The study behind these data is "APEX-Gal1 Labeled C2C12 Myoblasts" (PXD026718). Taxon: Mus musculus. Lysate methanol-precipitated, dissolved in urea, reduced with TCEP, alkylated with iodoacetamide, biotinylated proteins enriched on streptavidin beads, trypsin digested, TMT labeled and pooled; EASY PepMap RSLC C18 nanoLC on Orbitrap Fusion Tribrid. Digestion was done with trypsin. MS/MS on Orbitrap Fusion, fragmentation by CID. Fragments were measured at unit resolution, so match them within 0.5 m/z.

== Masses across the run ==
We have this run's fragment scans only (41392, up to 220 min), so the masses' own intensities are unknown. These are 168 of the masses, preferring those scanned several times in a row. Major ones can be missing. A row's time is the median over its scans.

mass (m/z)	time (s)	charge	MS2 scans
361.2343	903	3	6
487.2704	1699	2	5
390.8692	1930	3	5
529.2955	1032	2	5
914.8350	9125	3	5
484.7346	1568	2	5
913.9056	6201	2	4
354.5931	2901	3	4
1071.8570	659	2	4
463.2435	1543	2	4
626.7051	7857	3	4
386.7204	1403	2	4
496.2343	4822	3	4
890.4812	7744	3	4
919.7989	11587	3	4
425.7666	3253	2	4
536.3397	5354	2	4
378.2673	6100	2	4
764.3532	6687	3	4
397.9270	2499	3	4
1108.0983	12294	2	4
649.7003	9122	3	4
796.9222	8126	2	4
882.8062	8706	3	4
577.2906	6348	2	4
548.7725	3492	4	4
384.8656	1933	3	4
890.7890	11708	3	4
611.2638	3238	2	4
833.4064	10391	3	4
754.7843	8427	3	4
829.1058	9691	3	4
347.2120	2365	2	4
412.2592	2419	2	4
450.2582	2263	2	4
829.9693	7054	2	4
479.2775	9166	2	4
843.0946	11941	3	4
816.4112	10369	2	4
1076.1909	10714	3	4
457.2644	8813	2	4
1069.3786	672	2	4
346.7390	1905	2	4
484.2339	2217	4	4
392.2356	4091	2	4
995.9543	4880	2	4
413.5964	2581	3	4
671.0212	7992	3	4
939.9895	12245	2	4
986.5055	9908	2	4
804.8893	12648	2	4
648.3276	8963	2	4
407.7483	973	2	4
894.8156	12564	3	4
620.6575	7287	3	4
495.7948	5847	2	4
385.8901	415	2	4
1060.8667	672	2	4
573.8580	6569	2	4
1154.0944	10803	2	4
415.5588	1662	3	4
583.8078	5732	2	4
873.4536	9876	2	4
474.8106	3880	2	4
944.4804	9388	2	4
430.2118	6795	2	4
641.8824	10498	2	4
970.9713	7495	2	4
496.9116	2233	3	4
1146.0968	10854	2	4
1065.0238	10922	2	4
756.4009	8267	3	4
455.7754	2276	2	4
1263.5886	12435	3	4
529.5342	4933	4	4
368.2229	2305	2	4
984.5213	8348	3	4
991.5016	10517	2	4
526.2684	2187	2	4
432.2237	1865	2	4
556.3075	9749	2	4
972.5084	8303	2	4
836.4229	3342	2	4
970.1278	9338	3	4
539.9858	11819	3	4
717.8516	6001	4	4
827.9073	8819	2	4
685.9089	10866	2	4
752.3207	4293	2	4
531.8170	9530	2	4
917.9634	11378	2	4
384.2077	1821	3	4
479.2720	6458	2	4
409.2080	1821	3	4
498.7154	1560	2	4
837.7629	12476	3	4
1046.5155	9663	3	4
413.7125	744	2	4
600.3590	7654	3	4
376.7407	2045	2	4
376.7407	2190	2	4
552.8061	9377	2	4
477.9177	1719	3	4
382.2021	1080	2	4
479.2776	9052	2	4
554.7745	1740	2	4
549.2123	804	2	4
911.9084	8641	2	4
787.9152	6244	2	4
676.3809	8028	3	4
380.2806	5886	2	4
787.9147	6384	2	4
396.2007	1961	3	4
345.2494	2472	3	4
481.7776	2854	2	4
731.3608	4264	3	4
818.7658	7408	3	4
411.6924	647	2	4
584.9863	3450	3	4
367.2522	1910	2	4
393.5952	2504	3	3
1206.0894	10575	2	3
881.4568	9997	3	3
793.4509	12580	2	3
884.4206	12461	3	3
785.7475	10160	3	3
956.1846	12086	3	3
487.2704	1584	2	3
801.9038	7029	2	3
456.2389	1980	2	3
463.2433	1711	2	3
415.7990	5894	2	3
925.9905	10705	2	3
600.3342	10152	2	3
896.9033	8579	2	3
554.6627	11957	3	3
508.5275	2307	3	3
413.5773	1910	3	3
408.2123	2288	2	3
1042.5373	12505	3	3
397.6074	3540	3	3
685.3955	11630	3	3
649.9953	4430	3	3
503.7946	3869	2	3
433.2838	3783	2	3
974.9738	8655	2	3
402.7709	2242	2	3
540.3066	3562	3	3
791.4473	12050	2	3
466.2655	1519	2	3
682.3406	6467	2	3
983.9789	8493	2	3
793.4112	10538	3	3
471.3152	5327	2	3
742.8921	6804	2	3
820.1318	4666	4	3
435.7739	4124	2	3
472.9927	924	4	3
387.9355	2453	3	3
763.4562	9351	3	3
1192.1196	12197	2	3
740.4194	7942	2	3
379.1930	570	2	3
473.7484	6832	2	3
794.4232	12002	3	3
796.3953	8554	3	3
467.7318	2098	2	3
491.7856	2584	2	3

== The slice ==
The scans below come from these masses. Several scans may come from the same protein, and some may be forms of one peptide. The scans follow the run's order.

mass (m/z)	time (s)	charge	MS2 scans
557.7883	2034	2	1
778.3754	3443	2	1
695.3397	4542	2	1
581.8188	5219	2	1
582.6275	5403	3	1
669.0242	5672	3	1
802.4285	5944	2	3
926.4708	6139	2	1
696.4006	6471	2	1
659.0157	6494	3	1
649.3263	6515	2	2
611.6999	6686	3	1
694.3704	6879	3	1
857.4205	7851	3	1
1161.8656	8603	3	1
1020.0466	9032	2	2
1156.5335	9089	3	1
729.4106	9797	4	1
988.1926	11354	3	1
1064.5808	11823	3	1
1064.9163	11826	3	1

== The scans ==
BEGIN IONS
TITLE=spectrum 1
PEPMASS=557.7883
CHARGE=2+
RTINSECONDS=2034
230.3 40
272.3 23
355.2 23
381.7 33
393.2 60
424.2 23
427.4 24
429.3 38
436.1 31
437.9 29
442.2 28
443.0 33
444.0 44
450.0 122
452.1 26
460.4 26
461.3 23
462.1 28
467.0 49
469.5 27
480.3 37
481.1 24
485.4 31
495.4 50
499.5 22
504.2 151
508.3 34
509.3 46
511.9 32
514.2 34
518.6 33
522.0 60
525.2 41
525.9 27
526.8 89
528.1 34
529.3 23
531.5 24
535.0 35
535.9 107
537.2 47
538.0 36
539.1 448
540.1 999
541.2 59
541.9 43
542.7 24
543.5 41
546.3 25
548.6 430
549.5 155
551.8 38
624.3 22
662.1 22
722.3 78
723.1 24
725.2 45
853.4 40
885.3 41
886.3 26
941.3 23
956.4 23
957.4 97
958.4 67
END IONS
Assigned peaks: parent-18^2 = 548.6; y7 = 722.3; b1 = 393.2; b6 = 853.4; b2 = 480.3; b2-18 = 462.1; b4 = 624.3
Putative peptide: [TMT6plex]-YSSGTQSR [strong, 95%]

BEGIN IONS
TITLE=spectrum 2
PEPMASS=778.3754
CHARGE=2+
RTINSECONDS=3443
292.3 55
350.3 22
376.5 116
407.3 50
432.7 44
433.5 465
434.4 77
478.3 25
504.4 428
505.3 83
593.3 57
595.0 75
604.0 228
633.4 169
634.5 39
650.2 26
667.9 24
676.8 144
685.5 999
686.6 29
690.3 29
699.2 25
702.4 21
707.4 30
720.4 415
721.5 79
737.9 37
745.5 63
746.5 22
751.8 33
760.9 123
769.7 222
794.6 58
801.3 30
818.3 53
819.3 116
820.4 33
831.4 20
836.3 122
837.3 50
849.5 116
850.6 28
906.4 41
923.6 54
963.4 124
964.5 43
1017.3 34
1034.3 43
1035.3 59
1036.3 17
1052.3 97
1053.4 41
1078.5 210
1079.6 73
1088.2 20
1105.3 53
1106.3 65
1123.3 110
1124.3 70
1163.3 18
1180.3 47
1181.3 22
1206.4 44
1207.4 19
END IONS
Assigned peaks: y10^2 = 685.5; y2 = 433.5; y3 = 504.4; y5 = 720.4; y9^2 = 604.0; parent-18^2 = 769.7; y8 = 1078.5; y4 = 633.4; y7 = 963.4; b7 = 836.3; y1 = 376.5; y6 = 849.5; b7-17 = 819.3; b10 = 1123.3; b9 = 1052.3; y3 iso1 = 505.3; y5 iso1 = 721.5; y2 iso1 = 434.4; y8 iso1 = 1079.6; b10 iso1 = 1124.3; b9-17 = 1035.3; b5 = 593.3; b8 = 923.6; b7-18 = 818.3; b7 iso1 = 837.3; b11 = 1180.3; b9-18 = 1034.3; y7 iso1 = 964.5; b8-17 = 906.4; b9 iso1 = 1053.4; y4 iso1 = 634.5; b7-17 iso1 = 820.4; b6 = 707.4; b6-17 = 690.3; y6 iso1 = 850.6; b4 = 478.3; b3 = 350.3; b11 iso1 = 1181.3; y5-18 = 702.4; y6-18 = 831.4; b9-17 iso1 = 1036.3
Putative peptide: SVYQDNESEAGK[TMT6plex] [very strong, 99%]

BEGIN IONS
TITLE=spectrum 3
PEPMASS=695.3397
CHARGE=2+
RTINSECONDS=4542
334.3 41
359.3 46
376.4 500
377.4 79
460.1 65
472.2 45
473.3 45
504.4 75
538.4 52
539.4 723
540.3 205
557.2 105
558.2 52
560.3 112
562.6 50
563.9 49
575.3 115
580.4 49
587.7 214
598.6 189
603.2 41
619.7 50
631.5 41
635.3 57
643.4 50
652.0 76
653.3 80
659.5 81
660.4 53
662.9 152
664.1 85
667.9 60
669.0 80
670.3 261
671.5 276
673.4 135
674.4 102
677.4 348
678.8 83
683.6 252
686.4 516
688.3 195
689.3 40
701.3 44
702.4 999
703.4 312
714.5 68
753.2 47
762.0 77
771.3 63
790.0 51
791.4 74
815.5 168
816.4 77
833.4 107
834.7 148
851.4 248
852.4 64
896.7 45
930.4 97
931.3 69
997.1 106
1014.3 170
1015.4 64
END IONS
Assigned peaks: y3 = 702.4; y2 = 539.4; parent-18^2 = 686.4; y1 = 376.4; y3 iso1 = 703.4; b6-18 = 670.3; b7 = 851.4; y2 iso1 = 540.3; b6 = 688.3; b8 = 1014.3; y4 = 815.5; b5 = 575.3; b7-18 = 833.4; b5-18 = 557.2; y5 = 930.4; y1 iso1 = 377.4; y4 iso1 = 816.4; y5 iso1 = 931.3; b4 = 460.1; b7 iso1 = 852.4; b8 iso1 = 1015.4; y1-17 = 359.3; b6 iso1 = 689.3
Putative peptide: SENEDIYYK[TMT6plex] [very strong, 99%]

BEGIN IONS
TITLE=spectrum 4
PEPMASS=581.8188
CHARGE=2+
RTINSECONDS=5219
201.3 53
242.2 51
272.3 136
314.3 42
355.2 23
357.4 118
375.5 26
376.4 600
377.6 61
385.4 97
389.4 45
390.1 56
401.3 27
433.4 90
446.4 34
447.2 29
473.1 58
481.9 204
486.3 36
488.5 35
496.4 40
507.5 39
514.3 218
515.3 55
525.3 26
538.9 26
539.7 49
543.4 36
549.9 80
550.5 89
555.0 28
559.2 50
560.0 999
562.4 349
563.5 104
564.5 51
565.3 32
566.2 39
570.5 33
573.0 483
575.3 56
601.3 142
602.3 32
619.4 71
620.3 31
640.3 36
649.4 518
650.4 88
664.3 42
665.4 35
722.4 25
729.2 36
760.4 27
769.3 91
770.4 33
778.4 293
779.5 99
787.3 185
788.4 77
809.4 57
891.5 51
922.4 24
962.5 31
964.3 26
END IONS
Assigned peaks: y1 = 376.4; y3 = 649.4; parent-18^2 = 573.0; y2 = 562.4; y4 = 778.4; b5 = 514.3; y6^2 = 481.9; b7 = 787.3; b6 = 601.3; b3 = 272.3; y2 iso1 = 563.5; y4 iso1 = 779.5; b4 = 385.4; b7-18 = 769.3; y3 iso1 = 650.4; b7 iso1 = 788.4; y1 iso1 = 377.6; b5 iso1 = 515.3; b2 = 201.3; y5 = 891.5; b5-18 = 496.4; b7-18 iso1 = 770.4; b6 iso1 = 602.3; y6 = 962.5
Putative peptide: AEALESWK[TMT6plex] [very strong, 99%]

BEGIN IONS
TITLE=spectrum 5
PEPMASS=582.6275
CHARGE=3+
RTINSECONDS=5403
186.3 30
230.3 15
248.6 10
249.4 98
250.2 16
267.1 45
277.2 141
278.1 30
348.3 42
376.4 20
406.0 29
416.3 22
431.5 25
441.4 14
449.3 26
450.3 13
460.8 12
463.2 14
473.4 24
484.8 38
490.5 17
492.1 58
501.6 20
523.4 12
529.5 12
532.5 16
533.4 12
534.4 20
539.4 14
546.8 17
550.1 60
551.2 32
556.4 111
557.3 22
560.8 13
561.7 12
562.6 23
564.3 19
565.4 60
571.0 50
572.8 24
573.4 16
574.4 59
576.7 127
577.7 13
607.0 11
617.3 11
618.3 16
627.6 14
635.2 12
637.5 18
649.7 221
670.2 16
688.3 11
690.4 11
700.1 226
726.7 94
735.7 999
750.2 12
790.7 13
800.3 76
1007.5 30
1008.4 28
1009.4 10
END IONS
Assigned peaks: y10^2 = 735.7; y9^2 = 700.1; y8^2 = 649.7; b2 = 277.2; parent-18^3 = 576.7; y7^2 = 556.4; a2 = 249.4; y10-18^2 = 726.7; y11^2 = 800.3; y6^2 = 492.1; y2^2 = 267.1; b3 = 348.3; y4^2 = 406.0; b4 = 449.3
Putative peptide: FEATWETAYDK[TMT6plex]R [very strong, 99%]

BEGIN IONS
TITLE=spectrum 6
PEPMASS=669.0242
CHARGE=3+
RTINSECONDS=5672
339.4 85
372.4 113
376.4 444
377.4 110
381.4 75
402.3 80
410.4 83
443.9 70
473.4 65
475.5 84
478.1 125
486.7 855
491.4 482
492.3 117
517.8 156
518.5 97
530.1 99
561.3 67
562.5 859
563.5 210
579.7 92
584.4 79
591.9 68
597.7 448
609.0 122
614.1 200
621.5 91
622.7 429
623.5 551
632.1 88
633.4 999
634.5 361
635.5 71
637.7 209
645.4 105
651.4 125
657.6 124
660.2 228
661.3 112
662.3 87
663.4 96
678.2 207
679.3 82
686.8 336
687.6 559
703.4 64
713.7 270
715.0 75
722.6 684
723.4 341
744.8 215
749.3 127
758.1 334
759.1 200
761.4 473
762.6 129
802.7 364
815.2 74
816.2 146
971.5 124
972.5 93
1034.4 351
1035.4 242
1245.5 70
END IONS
Assigned peaks: y4 = 633.4; y3 = 562.5; y7^2 = 486.7; y9^2 or b11^2 = 722.6; y2 = 491.4; y5 = 761.4; y11^3 = 597.7; y1 = 376.4; b9^2 = 622.7; y10^2 = 802.7; y4 iso1 = 634.5; b7 = 1034.4; b10^2 = 686.8; b12^2 = 758.1; b11-18^2 or y9-18^2 = 713.7; b7 iso1 = 1035.4; y3 iso1 = 563.5; b9-18^2 = 614.1; b7^2 = 517.8; y5 iso1 = 762.6; y7 = 971.5; y2 iso1 = 492.3; y1 iso1 = 377.4; parent-18^3 = 663.4; y7 iso1 = 972.5; y12^3 = 621.5; b4 = 402.3; y5^2 = 381.4; y2-18 = 473.4
Putative peptide: SGAWC[Carbamidomethyl]K[TMT6plex]DPLQAADK[TMT6plex] [very strong, 99%]

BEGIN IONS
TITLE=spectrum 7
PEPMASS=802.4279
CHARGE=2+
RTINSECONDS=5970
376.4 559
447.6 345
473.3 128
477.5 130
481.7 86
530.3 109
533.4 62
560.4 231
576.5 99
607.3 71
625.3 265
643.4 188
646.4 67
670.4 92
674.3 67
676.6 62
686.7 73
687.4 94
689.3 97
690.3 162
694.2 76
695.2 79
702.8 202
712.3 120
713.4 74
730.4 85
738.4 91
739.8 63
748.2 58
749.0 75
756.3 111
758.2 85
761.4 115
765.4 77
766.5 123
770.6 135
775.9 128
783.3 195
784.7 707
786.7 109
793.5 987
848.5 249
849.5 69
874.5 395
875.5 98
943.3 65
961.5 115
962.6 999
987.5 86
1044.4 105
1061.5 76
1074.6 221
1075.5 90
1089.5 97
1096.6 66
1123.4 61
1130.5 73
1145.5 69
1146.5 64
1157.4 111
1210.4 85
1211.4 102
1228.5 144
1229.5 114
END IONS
Assigned peaks: parent-18^2 = 793.5; y1 = 376.4; y6 = 874.5; y2 = 447.6; y3 = 560.4; y8 = 1074.6; b9-18 = 783.3; b13 = 1228.5; b8-18 = 712.3; b13 iso1 = 1229.5; b12 = 1157.4; b6 = 530.3; b11 = 1044.4; y6 iso1 = 875.5; y4 = 689.3; y8 iso1 = 1075.5; y7 = 987.5; b8 = 730.4; y9 = 1145.5
Putative peptide: SGENAASLANELAK[TMT6plex] [very strong, 98%]

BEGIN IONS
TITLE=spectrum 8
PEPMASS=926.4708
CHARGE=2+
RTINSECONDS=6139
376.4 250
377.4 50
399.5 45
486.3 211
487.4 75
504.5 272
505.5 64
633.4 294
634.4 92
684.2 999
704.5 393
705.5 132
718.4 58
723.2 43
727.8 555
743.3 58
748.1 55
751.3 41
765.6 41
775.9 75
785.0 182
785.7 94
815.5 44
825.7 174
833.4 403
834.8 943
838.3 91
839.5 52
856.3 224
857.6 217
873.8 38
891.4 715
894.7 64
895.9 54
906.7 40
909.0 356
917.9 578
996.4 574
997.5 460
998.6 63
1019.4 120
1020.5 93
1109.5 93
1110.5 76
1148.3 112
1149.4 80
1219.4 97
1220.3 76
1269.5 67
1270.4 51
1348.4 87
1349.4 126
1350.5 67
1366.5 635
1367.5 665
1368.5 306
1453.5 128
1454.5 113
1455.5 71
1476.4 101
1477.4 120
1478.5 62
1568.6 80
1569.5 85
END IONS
Assigned peaks: y9^2 = 684.2; y12^2 = 834.8; y13^2 = 891.4; y9 iso1 = 1367.5; y9 = 1366.5; parent-18^2 = 917.9; y6 = 996.4; y10^2 = 727.8; y6 iso1 = 997.5; y5 = 833.4; y4 = 704.5; y3 = 633.4; y2 = 504.5; y1 = 376.4; b8 = 856.3; b5 or y2-18 = 486.3; y11^2 = 785.0; y12-18^2 = 825.7; y4 iso1 = 705.5; y10 = 1453.5; b9 = 1019.4; y10 iso1 = 1454.5; b10 = 1148.3; b13 = 1476.4; b11 = 1219.4; y7 = 1109.5; b9 iso1 = 1020.5; y3 iso1 = 634.4; b8-18 = 838.3; b12 = 1348.4; y11 iso1 = 1569.5; b10 iso1 = 1149.4; y11 = 1568.6; b11 iso1 = 1220.3; y7 iso1 = 1110.5; y11-18^2 = 775.9; y8 = 1269.5; y2 iso1 = 505.5; b7 = 743.3; y10-18^2 = 718.4; b8-18 iso1 = 839.5; y8 iso1 = 1270.4; y1 iso1 = 377.4; y5-18 = 815.5
Putative peptide: AIVDSPC[Carbamidomethyl]IYEAEQK[TMT6plex] [very strong, 99%]

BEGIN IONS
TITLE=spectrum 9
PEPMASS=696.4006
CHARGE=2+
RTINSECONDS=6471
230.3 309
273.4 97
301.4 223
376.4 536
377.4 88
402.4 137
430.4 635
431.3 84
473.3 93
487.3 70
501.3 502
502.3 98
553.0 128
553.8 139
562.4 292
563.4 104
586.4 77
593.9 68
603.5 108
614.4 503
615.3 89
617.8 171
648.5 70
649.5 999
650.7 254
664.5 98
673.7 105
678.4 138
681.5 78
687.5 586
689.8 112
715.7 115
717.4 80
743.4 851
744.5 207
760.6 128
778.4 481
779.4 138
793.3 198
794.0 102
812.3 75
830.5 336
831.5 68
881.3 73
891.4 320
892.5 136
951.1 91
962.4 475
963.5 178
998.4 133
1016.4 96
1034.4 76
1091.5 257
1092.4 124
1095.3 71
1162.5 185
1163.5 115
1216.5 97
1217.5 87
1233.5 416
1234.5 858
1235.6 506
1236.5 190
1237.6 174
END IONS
Compared with scan 4, this peptide measures about 229.16 Da heavier. Recurring here: scan 4's y1, y2, y3, y4, y5 and y6. Moved by the same mass: that scan's b2 to 430.4, b3 to 501.3, b4 to 614.4, b5 to 743.4, b6 to 830.5.
Assigned peaks: y3 = 649.5; b5 = 743.4; b2 = 430.4; parent-18^2 = 687.5; y1 = 376.4; b4 = 614.4; b3 = 501.3; y4 = 778.4; y6 = 962.4; b6 = 830.5; y5 = 891.4; y2 = 562.4; y7 = 1091.5; y3 iso1 = 650.7; b1 = 301.4; b5 iso1 = 744.5; y6 iso1 = 963.5; y4 iso1 = 779.4; a2 = 402.4; y5 iso1 = 892.5; b7-18 = 998.4; y7 iso1 = 1092.4; y2 iso1 = 563.4; b3 iso1 = 502.3; a1 = 273.4; b7 = 1016.4; a3 = 473.3; b4 iso1 = 615.3; y1 iso1 = 377.4; b2 iso1 = 431.3; a4 = 586.4; b6-18 = 812.3; b6 iso1 = 831.5
Putative peptide: [TMT6plex]-AEALESWK[TMT6plex] [very strong, 99%]

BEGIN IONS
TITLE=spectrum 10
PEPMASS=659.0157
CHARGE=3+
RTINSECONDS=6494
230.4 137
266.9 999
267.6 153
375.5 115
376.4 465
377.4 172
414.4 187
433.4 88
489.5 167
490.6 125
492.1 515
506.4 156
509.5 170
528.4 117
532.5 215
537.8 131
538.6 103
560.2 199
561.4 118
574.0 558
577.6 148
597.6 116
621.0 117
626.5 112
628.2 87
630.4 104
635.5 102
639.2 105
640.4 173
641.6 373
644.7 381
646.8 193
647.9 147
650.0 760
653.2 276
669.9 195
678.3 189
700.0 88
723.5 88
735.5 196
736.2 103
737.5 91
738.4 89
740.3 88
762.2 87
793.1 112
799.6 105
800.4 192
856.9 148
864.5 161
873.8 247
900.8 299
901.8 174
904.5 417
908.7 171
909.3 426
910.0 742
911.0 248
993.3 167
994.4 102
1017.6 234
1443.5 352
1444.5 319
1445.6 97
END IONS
Against scan 5, this peptide measures about 229.16 Da heavier. The peaks in common include that scan's y2^2, y6^2, y9^2 and y10^2. Shifted by that mass: scan 5's b2 to 506.4, b4 to 678.3.
Assigned peaks: y2^2 = 266.9; y6^2 = 492.1; b10 = 1443.5; b10 iso1 = 1444.5; b11^2 = 900.8; parent-18^3 = 653.2; y2 = 532.5; y10^2 = 735.5; b4 = 678.3; b6 = 993.3; b5 = 864.5; b2 = 506.4; y3-17 = 630.4; b6 iso1 = 994.4; y9^2 = 700.0
Putative peptide: [TMT6plex]-FEATWETAYDK[TMT6plex]R [very strong, 99%]

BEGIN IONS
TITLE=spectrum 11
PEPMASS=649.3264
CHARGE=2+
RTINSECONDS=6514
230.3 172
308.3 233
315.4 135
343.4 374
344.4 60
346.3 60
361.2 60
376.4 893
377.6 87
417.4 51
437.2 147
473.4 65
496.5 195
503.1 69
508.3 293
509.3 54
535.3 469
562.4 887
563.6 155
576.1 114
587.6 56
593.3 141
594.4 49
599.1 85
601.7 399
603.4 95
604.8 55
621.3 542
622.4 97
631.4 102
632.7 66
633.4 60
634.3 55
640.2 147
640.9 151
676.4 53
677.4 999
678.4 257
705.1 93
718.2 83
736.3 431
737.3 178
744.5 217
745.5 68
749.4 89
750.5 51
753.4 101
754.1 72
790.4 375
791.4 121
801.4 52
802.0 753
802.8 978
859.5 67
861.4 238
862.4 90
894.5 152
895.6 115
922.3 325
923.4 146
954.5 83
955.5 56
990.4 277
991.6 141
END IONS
Assigned peaks: y3 = 677.4; y1 = 376.4; y2 = 562.4; b5 = 621.3; b6 = 736.3; y4 = 790.4; b7 = 922.3; b4 = 508.3; y6 = 990.4; y3 iso1 = 678.4; y5 = 861.4; b2 = 308.3; b6 iso1 = 737.3; y2 iso1 = 563.6; b3 = 437.2; parent-18^2 = 640.2; b7 iso1 = 923.4; y6 iso1 = 991.6; y4 iso1 = 791.4; y7^2 = 576.1; b5 iso1 = 622.4; b5-18 = 603.4; y5 iso1 = 862.4; y1 iso1 = 377.6; b6-18 = 718.2; b4 iso1 = 509.3
Putative peptide: FC[Carbamidomethyl]EALDWK[TMT6plex] [very strong, 99%]

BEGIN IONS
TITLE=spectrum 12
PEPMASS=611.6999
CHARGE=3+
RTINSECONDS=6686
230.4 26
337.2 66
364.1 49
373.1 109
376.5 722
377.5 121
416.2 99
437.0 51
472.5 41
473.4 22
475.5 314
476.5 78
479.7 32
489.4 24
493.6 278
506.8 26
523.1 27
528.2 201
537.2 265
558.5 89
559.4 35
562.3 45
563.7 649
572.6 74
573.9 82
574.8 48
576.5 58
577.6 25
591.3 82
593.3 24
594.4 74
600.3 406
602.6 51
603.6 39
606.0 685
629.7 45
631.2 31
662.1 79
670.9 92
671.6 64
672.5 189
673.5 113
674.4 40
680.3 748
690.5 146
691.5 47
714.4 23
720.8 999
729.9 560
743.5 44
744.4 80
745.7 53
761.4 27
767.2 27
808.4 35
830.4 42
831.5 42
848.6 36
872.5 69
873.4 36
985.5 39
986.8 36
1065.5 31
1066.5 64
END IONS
Assigned peaks: b13-18^2 = 720.8; b12^2 = 680.3; y1 = 376.5; parent-18^3 = 606.0; b10-18^2 = 563.7; y2 = 475.5; b8^2 = 493.6; b9^2 = 537.2; y4-18 = 672.5; y4 = 690.5; y1 iso1 = 377.5; b6^2 = 373.1; b12-18^2 = 670.9; y3-18 = 558.5; b6 = 744.4; y2 iso1 = 476.5; b10^2 = 572.6; b7 = 872.5; y3 = 576.5; b7^2 = 437.0; y4 iso1 = 691.5; y5-18 = 743.5; y6 = 848.6; b7 iso1 = 873.4; y5 = 761.4; y3 iso1 = 577.6
Putative peptide: [TMT6plex]-GLGSSIQLSANTVK[TMT6plex] [very strong, 99%]

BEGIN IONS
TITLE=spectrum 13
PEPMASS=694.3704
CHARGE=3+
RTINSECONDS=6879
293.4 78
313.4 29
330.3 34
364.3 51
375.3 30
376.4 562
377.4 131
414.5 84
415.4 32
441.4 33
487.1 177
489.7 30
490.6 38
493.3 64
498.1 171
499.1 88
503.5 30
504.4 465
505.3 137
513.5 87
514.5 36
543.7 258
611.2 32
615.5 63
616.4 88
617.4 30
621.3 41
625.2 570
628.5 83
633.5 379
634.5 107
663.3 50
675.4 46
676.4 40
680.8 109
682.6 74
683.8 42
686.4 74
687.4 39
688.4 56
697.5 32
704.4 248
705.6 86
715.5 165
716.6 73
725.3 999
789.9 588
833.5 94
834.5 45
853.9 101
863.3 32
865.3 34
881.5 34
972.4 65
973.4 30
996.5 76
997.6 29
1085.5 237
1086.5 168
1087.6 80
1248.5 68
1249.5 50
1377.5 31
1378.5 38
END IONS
Relative to scan 8, this peptide measures about 229.16 Da heavier. The peaks in common include scan 8's y1, y2, y3, y4, y5 and y6. Moved by the same mass: scan 8's b7 to 972.4, b8 to 1085.5.
Assigned peaks: b11^2 = 725.3; b12^2 = 789.9; b9^2 = 625.2; y1 = 376.4; y2 = 504.4; y3 = 633.5; b8^2 = 543.7; y4 = 704.4; b8 = 1085.5; b7^2 = 487.1; b8 iso1 = 1086.5; b5 = 715.5; y2 iso1 = 505.3; y1 iso1 = 377.4; y3 iso1 = 634.5; y5 = 833.5; b3 = 513.5; y4 iso1 = 705.6; b2 = 414.5; b4 = 628.5; y6 = 996.5; b5 iso1 = 716.6; b7 = 972.4; y3-18 = 615.5; b3 iso1 = 514.5; b2 iso1 = 415.4; b5-18 = 697.5; b7 iso1 = 973.4; y6 iso1 = 997.6
Putative peptide: [TMT6plex]-AIVDSPC[Carbamidomethyl]IYEAEQK[TMT6plex] [very strong, 99%]

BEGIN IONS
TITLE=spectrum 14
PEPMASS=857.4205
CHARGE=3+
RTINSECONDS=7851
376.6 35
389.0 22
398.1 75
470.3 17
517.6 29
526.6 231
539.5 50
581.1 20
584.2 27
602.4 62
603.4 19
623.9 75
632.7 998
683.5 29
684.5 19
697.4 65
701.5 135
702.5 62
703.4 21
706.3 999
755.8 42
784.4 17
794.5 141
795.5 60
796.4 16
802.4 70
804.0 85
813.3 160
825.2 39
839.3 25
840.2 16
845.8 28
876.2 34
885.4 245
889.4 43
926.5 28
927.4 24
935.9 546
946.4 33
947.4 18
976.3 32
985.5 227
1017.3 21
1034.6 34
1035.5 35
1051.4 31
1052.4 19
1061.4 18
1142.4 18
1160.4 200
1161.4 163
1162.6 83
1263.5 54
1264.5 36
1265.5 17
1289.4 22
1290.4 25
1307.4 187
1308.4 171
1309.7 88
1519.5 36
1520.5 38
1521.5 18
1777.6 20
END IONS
Assigned peaks: y10^2 = 706.3; y9^2 = 632.7; y15^2 = 935.9; y14^2 = 885.4; y7^2 = 526.6; b11 = 1160.4; b12 = 1307.4; b12 iso1 = 1308.4; b11 iso1 = 1161.4; y12^2 = 813.3; y5 = 794.5; b6 = 701.5; y12-18^2 = 804.0; b7 = 802.4; y4 = 697.4; b6 iso1 = 702.5; b5 = 602.4; y5 iso1 = 795.5; y9 = 1263.5; y9 iso1 = 1264.5; b9 = 946.4; y7 = 1051.4; b6-18 = 683.5; y15-18^2 = 926.5; b11^2 = 581.1; b5 iso1 = 603.4; y7 iso1 = 1052.4; b10 = 1061.4; b9 iso1 = 947.4
Putative peptide: TQC[Carbamidomethyl]IVVTGSDVFPDPC[Carbamidomethyl]PGTYK[TMT6plex] [very strong, 99%]

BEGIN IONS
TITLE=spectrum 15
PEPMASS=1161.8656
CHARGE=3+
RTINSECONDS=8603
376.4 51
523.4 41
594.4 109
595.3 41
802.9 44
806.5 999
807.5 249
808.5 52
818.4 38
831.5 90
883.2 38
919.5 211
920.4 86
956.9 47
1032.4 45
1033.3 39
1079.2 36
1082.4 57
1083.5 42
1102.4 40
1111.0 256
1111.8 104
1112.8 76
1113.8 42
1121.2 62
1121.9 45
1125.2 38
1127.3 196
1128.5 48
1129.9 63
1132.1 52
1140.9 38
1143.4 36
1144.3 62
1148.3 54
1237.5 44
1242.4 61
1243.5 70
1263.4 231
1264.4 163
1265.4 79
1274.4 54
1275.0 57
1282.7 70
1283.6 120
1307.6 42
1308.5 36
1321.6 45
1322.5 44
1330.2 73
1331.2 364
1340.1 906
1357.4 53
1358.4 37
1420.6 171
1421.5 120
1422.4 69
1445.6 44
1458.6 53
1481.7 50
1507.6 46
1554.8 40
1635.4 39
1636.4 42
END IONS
Assigned peaks: y5 = 806.5; b20^2 = 1340.1; y16^2 = 1111.0; y5 iso1 = 807.5; b9 = 1263.4; y6 = 919.5; b9 iso1 = 1264.4; y3 = 594.4; y6 iso1 = 920.4; y7 = 1082.4; y10 = 1458.6; b11 = 1507.6; b22^2 = 1445.6; y7 iso1 = 1083.5; y3 iso1 = 595.3; y2 = 523.4; b12^2 = 818.4
Putative peptide: TDDK[TMT6plex]IC[Carbamidomethyl]DADPFQM[Oxidation]ENTDC[Carbamidomethyl]YLPDAFK[TMT6plex] [very strong, 98%]

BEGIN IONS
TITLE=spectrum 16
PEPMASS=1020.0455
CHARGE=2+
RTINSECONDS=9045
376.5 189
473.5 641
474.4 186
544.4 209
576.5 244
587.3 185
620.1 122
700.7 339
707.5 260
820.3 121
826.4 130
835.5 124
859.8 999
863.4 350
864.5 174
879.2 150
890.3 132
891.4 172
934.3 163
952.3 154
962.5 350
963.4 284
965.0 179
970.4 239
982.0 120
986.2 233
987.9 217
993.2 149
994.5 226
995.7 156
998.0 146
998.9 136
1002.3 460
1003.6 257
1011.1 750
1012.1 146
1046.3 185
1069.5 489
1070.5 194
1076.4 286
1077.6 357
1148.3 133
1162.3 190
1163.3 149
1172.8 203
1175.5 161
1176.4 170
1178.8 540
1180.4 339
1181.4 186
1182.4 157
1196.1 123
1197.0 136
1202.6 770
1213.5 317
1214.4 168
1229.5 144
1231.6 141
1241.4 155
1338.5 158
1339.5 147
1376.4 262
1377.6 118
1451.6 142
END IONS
Assigned peaks: b6 = 962.5; b5 = 863.4; y8 = 1076.4; b9 = 1376.4; b3 = 587.3; b5 iso1 = 864.5; y9 = 1175.5; y10 = 1338.5; y10 iso1 = 1339.5; y11 = 1451.6; y7 = 890.3; b9 iso1 = 1377.6
Putative peptide: [TMT6plex]-DNQLYVWNNNFILR with an M+1 precursor [very weak, 25%]; or none of these [moderate, 75%]

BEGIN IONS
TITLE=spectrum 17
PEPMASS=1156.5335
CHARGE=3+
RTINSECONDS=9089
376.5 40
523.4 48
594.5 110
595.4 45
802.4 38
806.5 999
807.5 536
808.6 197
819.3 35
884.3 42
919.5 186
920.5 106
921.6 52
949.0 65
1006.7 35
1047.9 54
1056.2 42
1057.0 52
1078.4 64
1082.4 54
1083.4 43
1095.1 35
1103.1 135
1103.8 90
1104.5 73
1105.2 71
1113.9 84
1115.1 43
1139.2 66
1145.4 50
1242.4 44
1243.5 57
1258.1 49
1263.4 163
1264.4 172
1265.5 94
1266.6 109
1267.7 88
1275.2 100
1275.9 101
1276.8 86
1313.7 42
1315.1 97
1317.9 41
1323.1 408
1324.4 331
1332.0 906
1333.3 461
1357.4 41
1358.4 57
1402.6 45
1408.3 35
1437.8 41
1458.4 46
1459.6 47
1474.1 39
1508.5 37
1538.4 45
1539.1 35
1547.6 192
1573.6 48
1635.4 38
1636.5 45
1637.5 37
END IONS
Compared with scan 15, this peptide measures about 16.00 Da lighter. Shared peaks include that scan's b9, y2, y3, y5, y6 and y7. Shifted by that mass, divided by the ion's charge: scan 15's b20^2 to 1332.0, b22^2 to 1437.8, y16^2 to 1103.1.
Assigned peaks: y5 = 806.5; b20^2 = 1332.0; y5 iso1 = 807.5; y20^2 = 1333.3; y6 = 919.5; b9 = 1263.4; y16^2 = 1103.1; y3 = 594.5; y6 iso1 = 920.5; b19^2 = 1275.2; b17^2 = 1113.9; b17-18^2 = 1104.5; y7 = 1082.4; y2 = 523.4; y3 iso1 = 595.4; y7 iso1 = 1083.4; b16^2 = 1056.2; b22^2 = 1437.8; b5 = 802.4
Putative peptide: TDDK[TMT6plex]IC[Carbamidomethyl]DADPFQMENTDC[Carbamidomethyl]YLPDAFK[TMT6plex] [very strong, 99%]

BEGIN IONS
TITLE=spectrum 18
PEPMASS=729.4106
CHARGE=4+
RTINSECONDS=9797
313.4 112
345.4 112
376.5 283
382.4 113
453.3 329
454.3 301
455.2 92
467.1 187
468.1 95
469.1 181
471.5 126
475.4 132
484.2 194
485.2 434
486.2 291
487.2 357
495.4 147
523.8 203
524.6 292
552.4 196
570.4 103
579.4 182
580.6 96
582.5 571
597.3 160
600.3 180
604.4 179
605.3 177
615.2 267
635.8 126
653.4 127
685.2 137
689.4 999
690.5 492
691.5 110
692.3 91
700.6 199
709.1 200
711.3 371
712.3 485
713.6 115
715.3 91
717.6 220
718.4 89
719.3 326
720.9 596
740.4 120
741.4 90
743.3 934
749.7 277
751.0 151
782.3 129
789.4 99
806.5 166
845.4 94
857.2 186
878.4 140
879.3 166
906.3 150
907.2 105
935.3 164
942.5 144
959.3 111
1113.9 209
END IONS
Assigned peaks: y4 = 689.4; y4 iso1 = 690.5; b6-18 = 712.3; y1 = 376.5; b17^2 = 1113.9; y8^2 = 709.1; b16^2 = 935.3; b15^2 = 878.4; y4^2 = 345.4; y6^2 = 580.6; b7 = 845.4
Putative peptide: LM[Oxidation]EQLVDILDAQLQELK[TMT6plex]PSEK[TMT6plex] [moderate, 75%]; or none of these [very weak, 25%]

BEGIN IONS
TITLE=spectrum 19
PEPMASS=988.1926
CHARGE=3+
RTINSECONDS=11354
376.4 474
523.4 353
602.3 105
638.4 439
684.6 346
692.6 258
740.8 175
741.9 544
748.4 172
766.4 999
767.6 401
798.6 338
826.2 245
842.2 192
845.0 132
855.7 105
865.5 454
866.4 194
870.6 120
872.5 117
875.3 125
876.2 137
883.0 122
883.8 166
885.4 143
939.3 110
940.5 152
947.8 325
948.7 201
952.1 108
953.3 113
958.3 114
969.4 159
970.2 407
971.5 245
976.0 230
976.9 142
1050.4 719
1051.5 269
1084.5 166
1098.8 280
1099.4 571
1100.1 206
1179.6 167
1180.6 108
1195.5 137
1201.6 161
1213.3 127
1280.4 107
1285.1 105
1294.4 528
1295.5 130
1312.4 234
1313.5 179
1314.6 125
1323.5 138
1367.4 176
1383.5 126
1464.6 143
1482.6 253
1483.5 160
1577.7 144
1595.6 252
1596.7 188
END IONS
Assigned peaks: y4 = 766.4; y7 = 1050.4; b21^2 = 1099.4; b14^2 = 741.9; b24^2 = 1294.4; y1 = 376.4; y5 = 865.5; y3 = 638.4; y4 iso1 = 767.6; y2 = 523.4; y10^2 = 684.6; b15^2 = 798.6; b18-18^2 = 947.8; y7 iso1 = 1051.5; b13^2 = 692.6; b14 = 1482.6; y13^2 = 826.2; b9 = 971.5; y5 iso1 = 866.4; b16^2 = 842.2; y10 = 1367.4; y4-18 = 748.4; y8 = 1179.6; b10 = 1084.5; b14 iso1 = 1483.5; y22^2 = 1323.5; b11-18 = 1195.5; b13 = 1383.5; y14^2 = 875.3; b8 = 872.5; y8 iso1 = 1180.6; b24-18^2 = 1285.1
Putative peptide: VSMPTENIVLEVAVLSTEGQVQDFK[TMT6plex] [very strong, 99%]

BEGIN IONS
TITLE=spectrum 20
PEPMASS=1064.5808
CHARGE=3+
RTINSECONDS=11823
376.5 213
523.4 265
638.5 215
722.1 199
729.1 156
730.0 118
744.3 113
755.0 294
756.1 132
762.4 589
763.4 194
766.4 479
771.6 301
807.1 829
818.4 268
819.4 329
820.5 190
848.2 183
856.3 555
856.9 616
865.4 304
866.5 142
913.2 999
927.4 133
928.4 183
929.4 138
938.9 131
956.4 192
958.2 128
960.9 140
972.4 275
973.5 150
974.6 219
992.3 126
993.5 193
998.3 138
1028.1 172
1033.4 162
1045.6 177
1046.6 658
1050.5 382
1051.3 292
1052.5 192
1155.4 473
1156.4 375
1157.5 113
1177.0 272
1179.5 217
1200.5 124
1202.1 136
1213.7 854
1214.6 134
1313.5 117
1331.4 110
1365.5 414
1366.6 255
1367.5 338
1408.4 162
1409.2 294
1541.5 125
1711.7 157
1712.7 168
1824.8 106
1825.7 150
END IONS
Relative to scan 19, the neutral mass is about 229.16 Da heavier. Shared peaks include scan 19's y2, y3, y4, y5, y7, y8 and y10. Moved by the same mass, divided by the ion's charge: scan 19's b9 to 1200.5, b13^2 to 807.1, b14^2 to 856.9, b15^2 to 913.2, b16^2 to 956.4.
Assigned peaks: b15^2 = 913.2; b21^2 = 1213.7; b13^2 = 807.1; y17^2 = 1046.6; b14^2 = 856.9; b12-18^2 = 762.4; y4 = 766.4; b20-18^2 = 1155.4; y7 = 1050.5; y10 = 1367.5; y5 = 865.4; b12^2 = 771.6; y7 iso1 = 1051.3; y2 = 523.4; y8 = 1179.5; y3 = 638.5; y6 = 993.5; b16^2 = 956.4; y7-17 = 1033.4; y5 iso1 = 866.5; b17-18^2 = 998.3; b9 = 1200.5
Putative peptide: [TMT6plex]-VSMPTENIVLEVAVLSTEGQVQDFK[TMT6plex] [very strong, 99%]

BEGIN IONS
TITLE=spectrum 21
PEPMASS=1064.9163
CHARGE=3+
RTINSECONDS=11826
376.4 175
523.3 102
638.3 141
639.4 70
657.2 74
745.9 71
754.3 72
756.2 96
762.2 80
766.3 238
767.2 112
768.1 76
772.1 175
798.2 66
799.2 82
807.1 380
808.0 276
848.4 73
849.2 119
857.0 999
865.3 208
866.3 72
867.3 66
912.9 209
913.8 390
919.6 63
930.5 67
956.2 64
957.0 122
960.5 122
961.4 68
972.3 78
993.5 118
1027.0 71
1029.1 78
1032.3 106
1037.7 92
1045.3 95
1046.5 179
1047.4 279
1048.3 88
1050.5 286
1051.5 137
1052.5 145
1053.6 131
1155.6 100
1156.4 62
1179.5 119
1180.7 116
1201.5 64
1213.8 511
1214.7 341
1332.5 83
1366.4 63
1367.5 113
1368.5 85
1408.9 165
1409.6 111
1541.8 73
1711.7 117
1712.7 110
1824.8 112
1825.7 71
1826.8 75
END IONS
Assigned peaks: b14^2 = 857.0; b21^2 = 1213.8; b13^2 = 807.1; y7 = 1050.5; y4 = 766.3; b15^2 = 912.9; y5 = 865.3; y17^2 = 1046.5; y1 = 376.4; b24^2 = 1408.9; y3 = 638.3; y7 iso1 = 1051.5; a7 = 960.5; y8 = 1179.5; y6 = 993.5; b14 = 1711.7; y10 = 1367.5; y4 iso1 = 767.2; b14 iso1 = 1712.7; y2 = 523.3; b20-18^2 or b20-17^2 = 1155.6; y10 iso1 = 1368.5; b12-18^2 = 762.2; y5-17 = 848.4; b12 = 1541.8; y5 iso1 = 866.3; y3 iso1 = 639.4
Putative peptide: [TMT6plex]-VSMPTENIVLEVAVLSTEGQVQDFK[TMT6plex] with an M+1 precursor [very strong, 98%]

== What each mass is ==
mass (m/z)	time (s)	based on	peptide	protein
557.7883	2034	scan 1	[TMT6plex]-YSSGTQSR	Adgrl2
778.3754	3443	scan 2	SVYQDNESEAGK[TMT6plex]	Adgrl2
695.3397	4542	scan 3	SENEDIYYK[TMT6plex]	Adgrl2
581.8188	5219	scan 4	AEALESWK[TMT6plex]	Adgrl2
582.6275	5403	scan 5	FEATWETAYDK[TMT6plex]R	Adgrl2
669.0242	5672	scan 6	SGAWC[Carbamidomethyl]K[TMT6plex]DPLQAADK[TMT6plex]	Adgrl2
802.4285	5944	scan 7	SGENAASLANELAK[TMT6plex]	Adgrl2
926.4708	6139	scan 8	AIVDSPC[Carbamidomethyl]IYEAEQK[TMT6plex]	Adgrl2
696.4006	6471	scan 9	[TMT6plex]-AEALESWK[TMT6plex]	Adgrl2
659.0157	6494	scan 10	[TMT6plex]-FEATWETAYDK[TMT6plex]R	Adgrl2
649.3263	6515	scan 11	FC[Carbamidomethyl]EALDWK[TMT6plex]	Adgrl2
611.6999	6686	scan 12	[TMT6plex]-GLGSSIQLSANTVK[TMT6plex]	Adgrl2
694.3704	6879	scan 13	[TMT6plex]-AIVDSPC[Carbamidomethyl]IYEAEQK[TMT6plex]	Adgrl2
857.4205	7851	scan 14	TQC[Carbamidomethyl]IVVTGSDVFPDPC[Carbamidomethyl]PGTYK[TMT6plex]	Adgrl2
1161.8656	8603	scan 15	TDDK[TMT6plex]IC[Carbamidomethyl]DADPFQM[Oxidation]ENTDC[Carbamidomethyl]YLPDAFK[TMT6plex]	Adgrl2
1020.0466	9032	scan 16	[TMT6plex]-DNQLYVWNNNFILR with an M+1 precursor (only a guess)	Adgrl2, if the peptide is right
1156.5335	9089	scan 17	TDDK[TMT6plex]IC[Carbamidomethyl]DADPFQMENTDC[Carbamidomethyl]YLPDAFK[TMT6plex]	Adgrl2
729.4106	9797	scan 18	LM[Oxidation]EQLVDILDAQLQELK[TMT6plex]PSEK[TMT6plex] (uncertain)	Adgrl2, if the peptide is right
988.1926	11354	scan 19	VSMPTENIVLEVAVLSTEGQVQDFK[TMT6plex]	Adgrl2
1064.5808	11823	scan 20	[TMT6plex]-VSMPTENIVLEVAVLSTEGQVQDFK[TMT6plex]	Adgrl2
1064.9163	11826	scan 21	[TMT6plex]-VSMPTENIVLEVAVLSTEGQVQDFK[TMT6plex] with an M+1 precursor	Adgrl2

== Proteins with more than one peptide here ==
- Scans 1, 2, 3, 4, 5, 6, 7, 8, 9, 10, 11, 12, 13, 14, 15, 17, 19, 20 and 21: 13 peptides of Adhesion G protein-coupled receptor L2 (Adgrl2, Q8JZZ7). These scans cover residues 67-91, 101-121, 146-173, 302-313, 330-341, 472-479, 539-552, 623-630, 665-689, 696-709, 1156-1163 and 1428-1436 of its 1487 residues. Scans 16 and 18 may belong here too.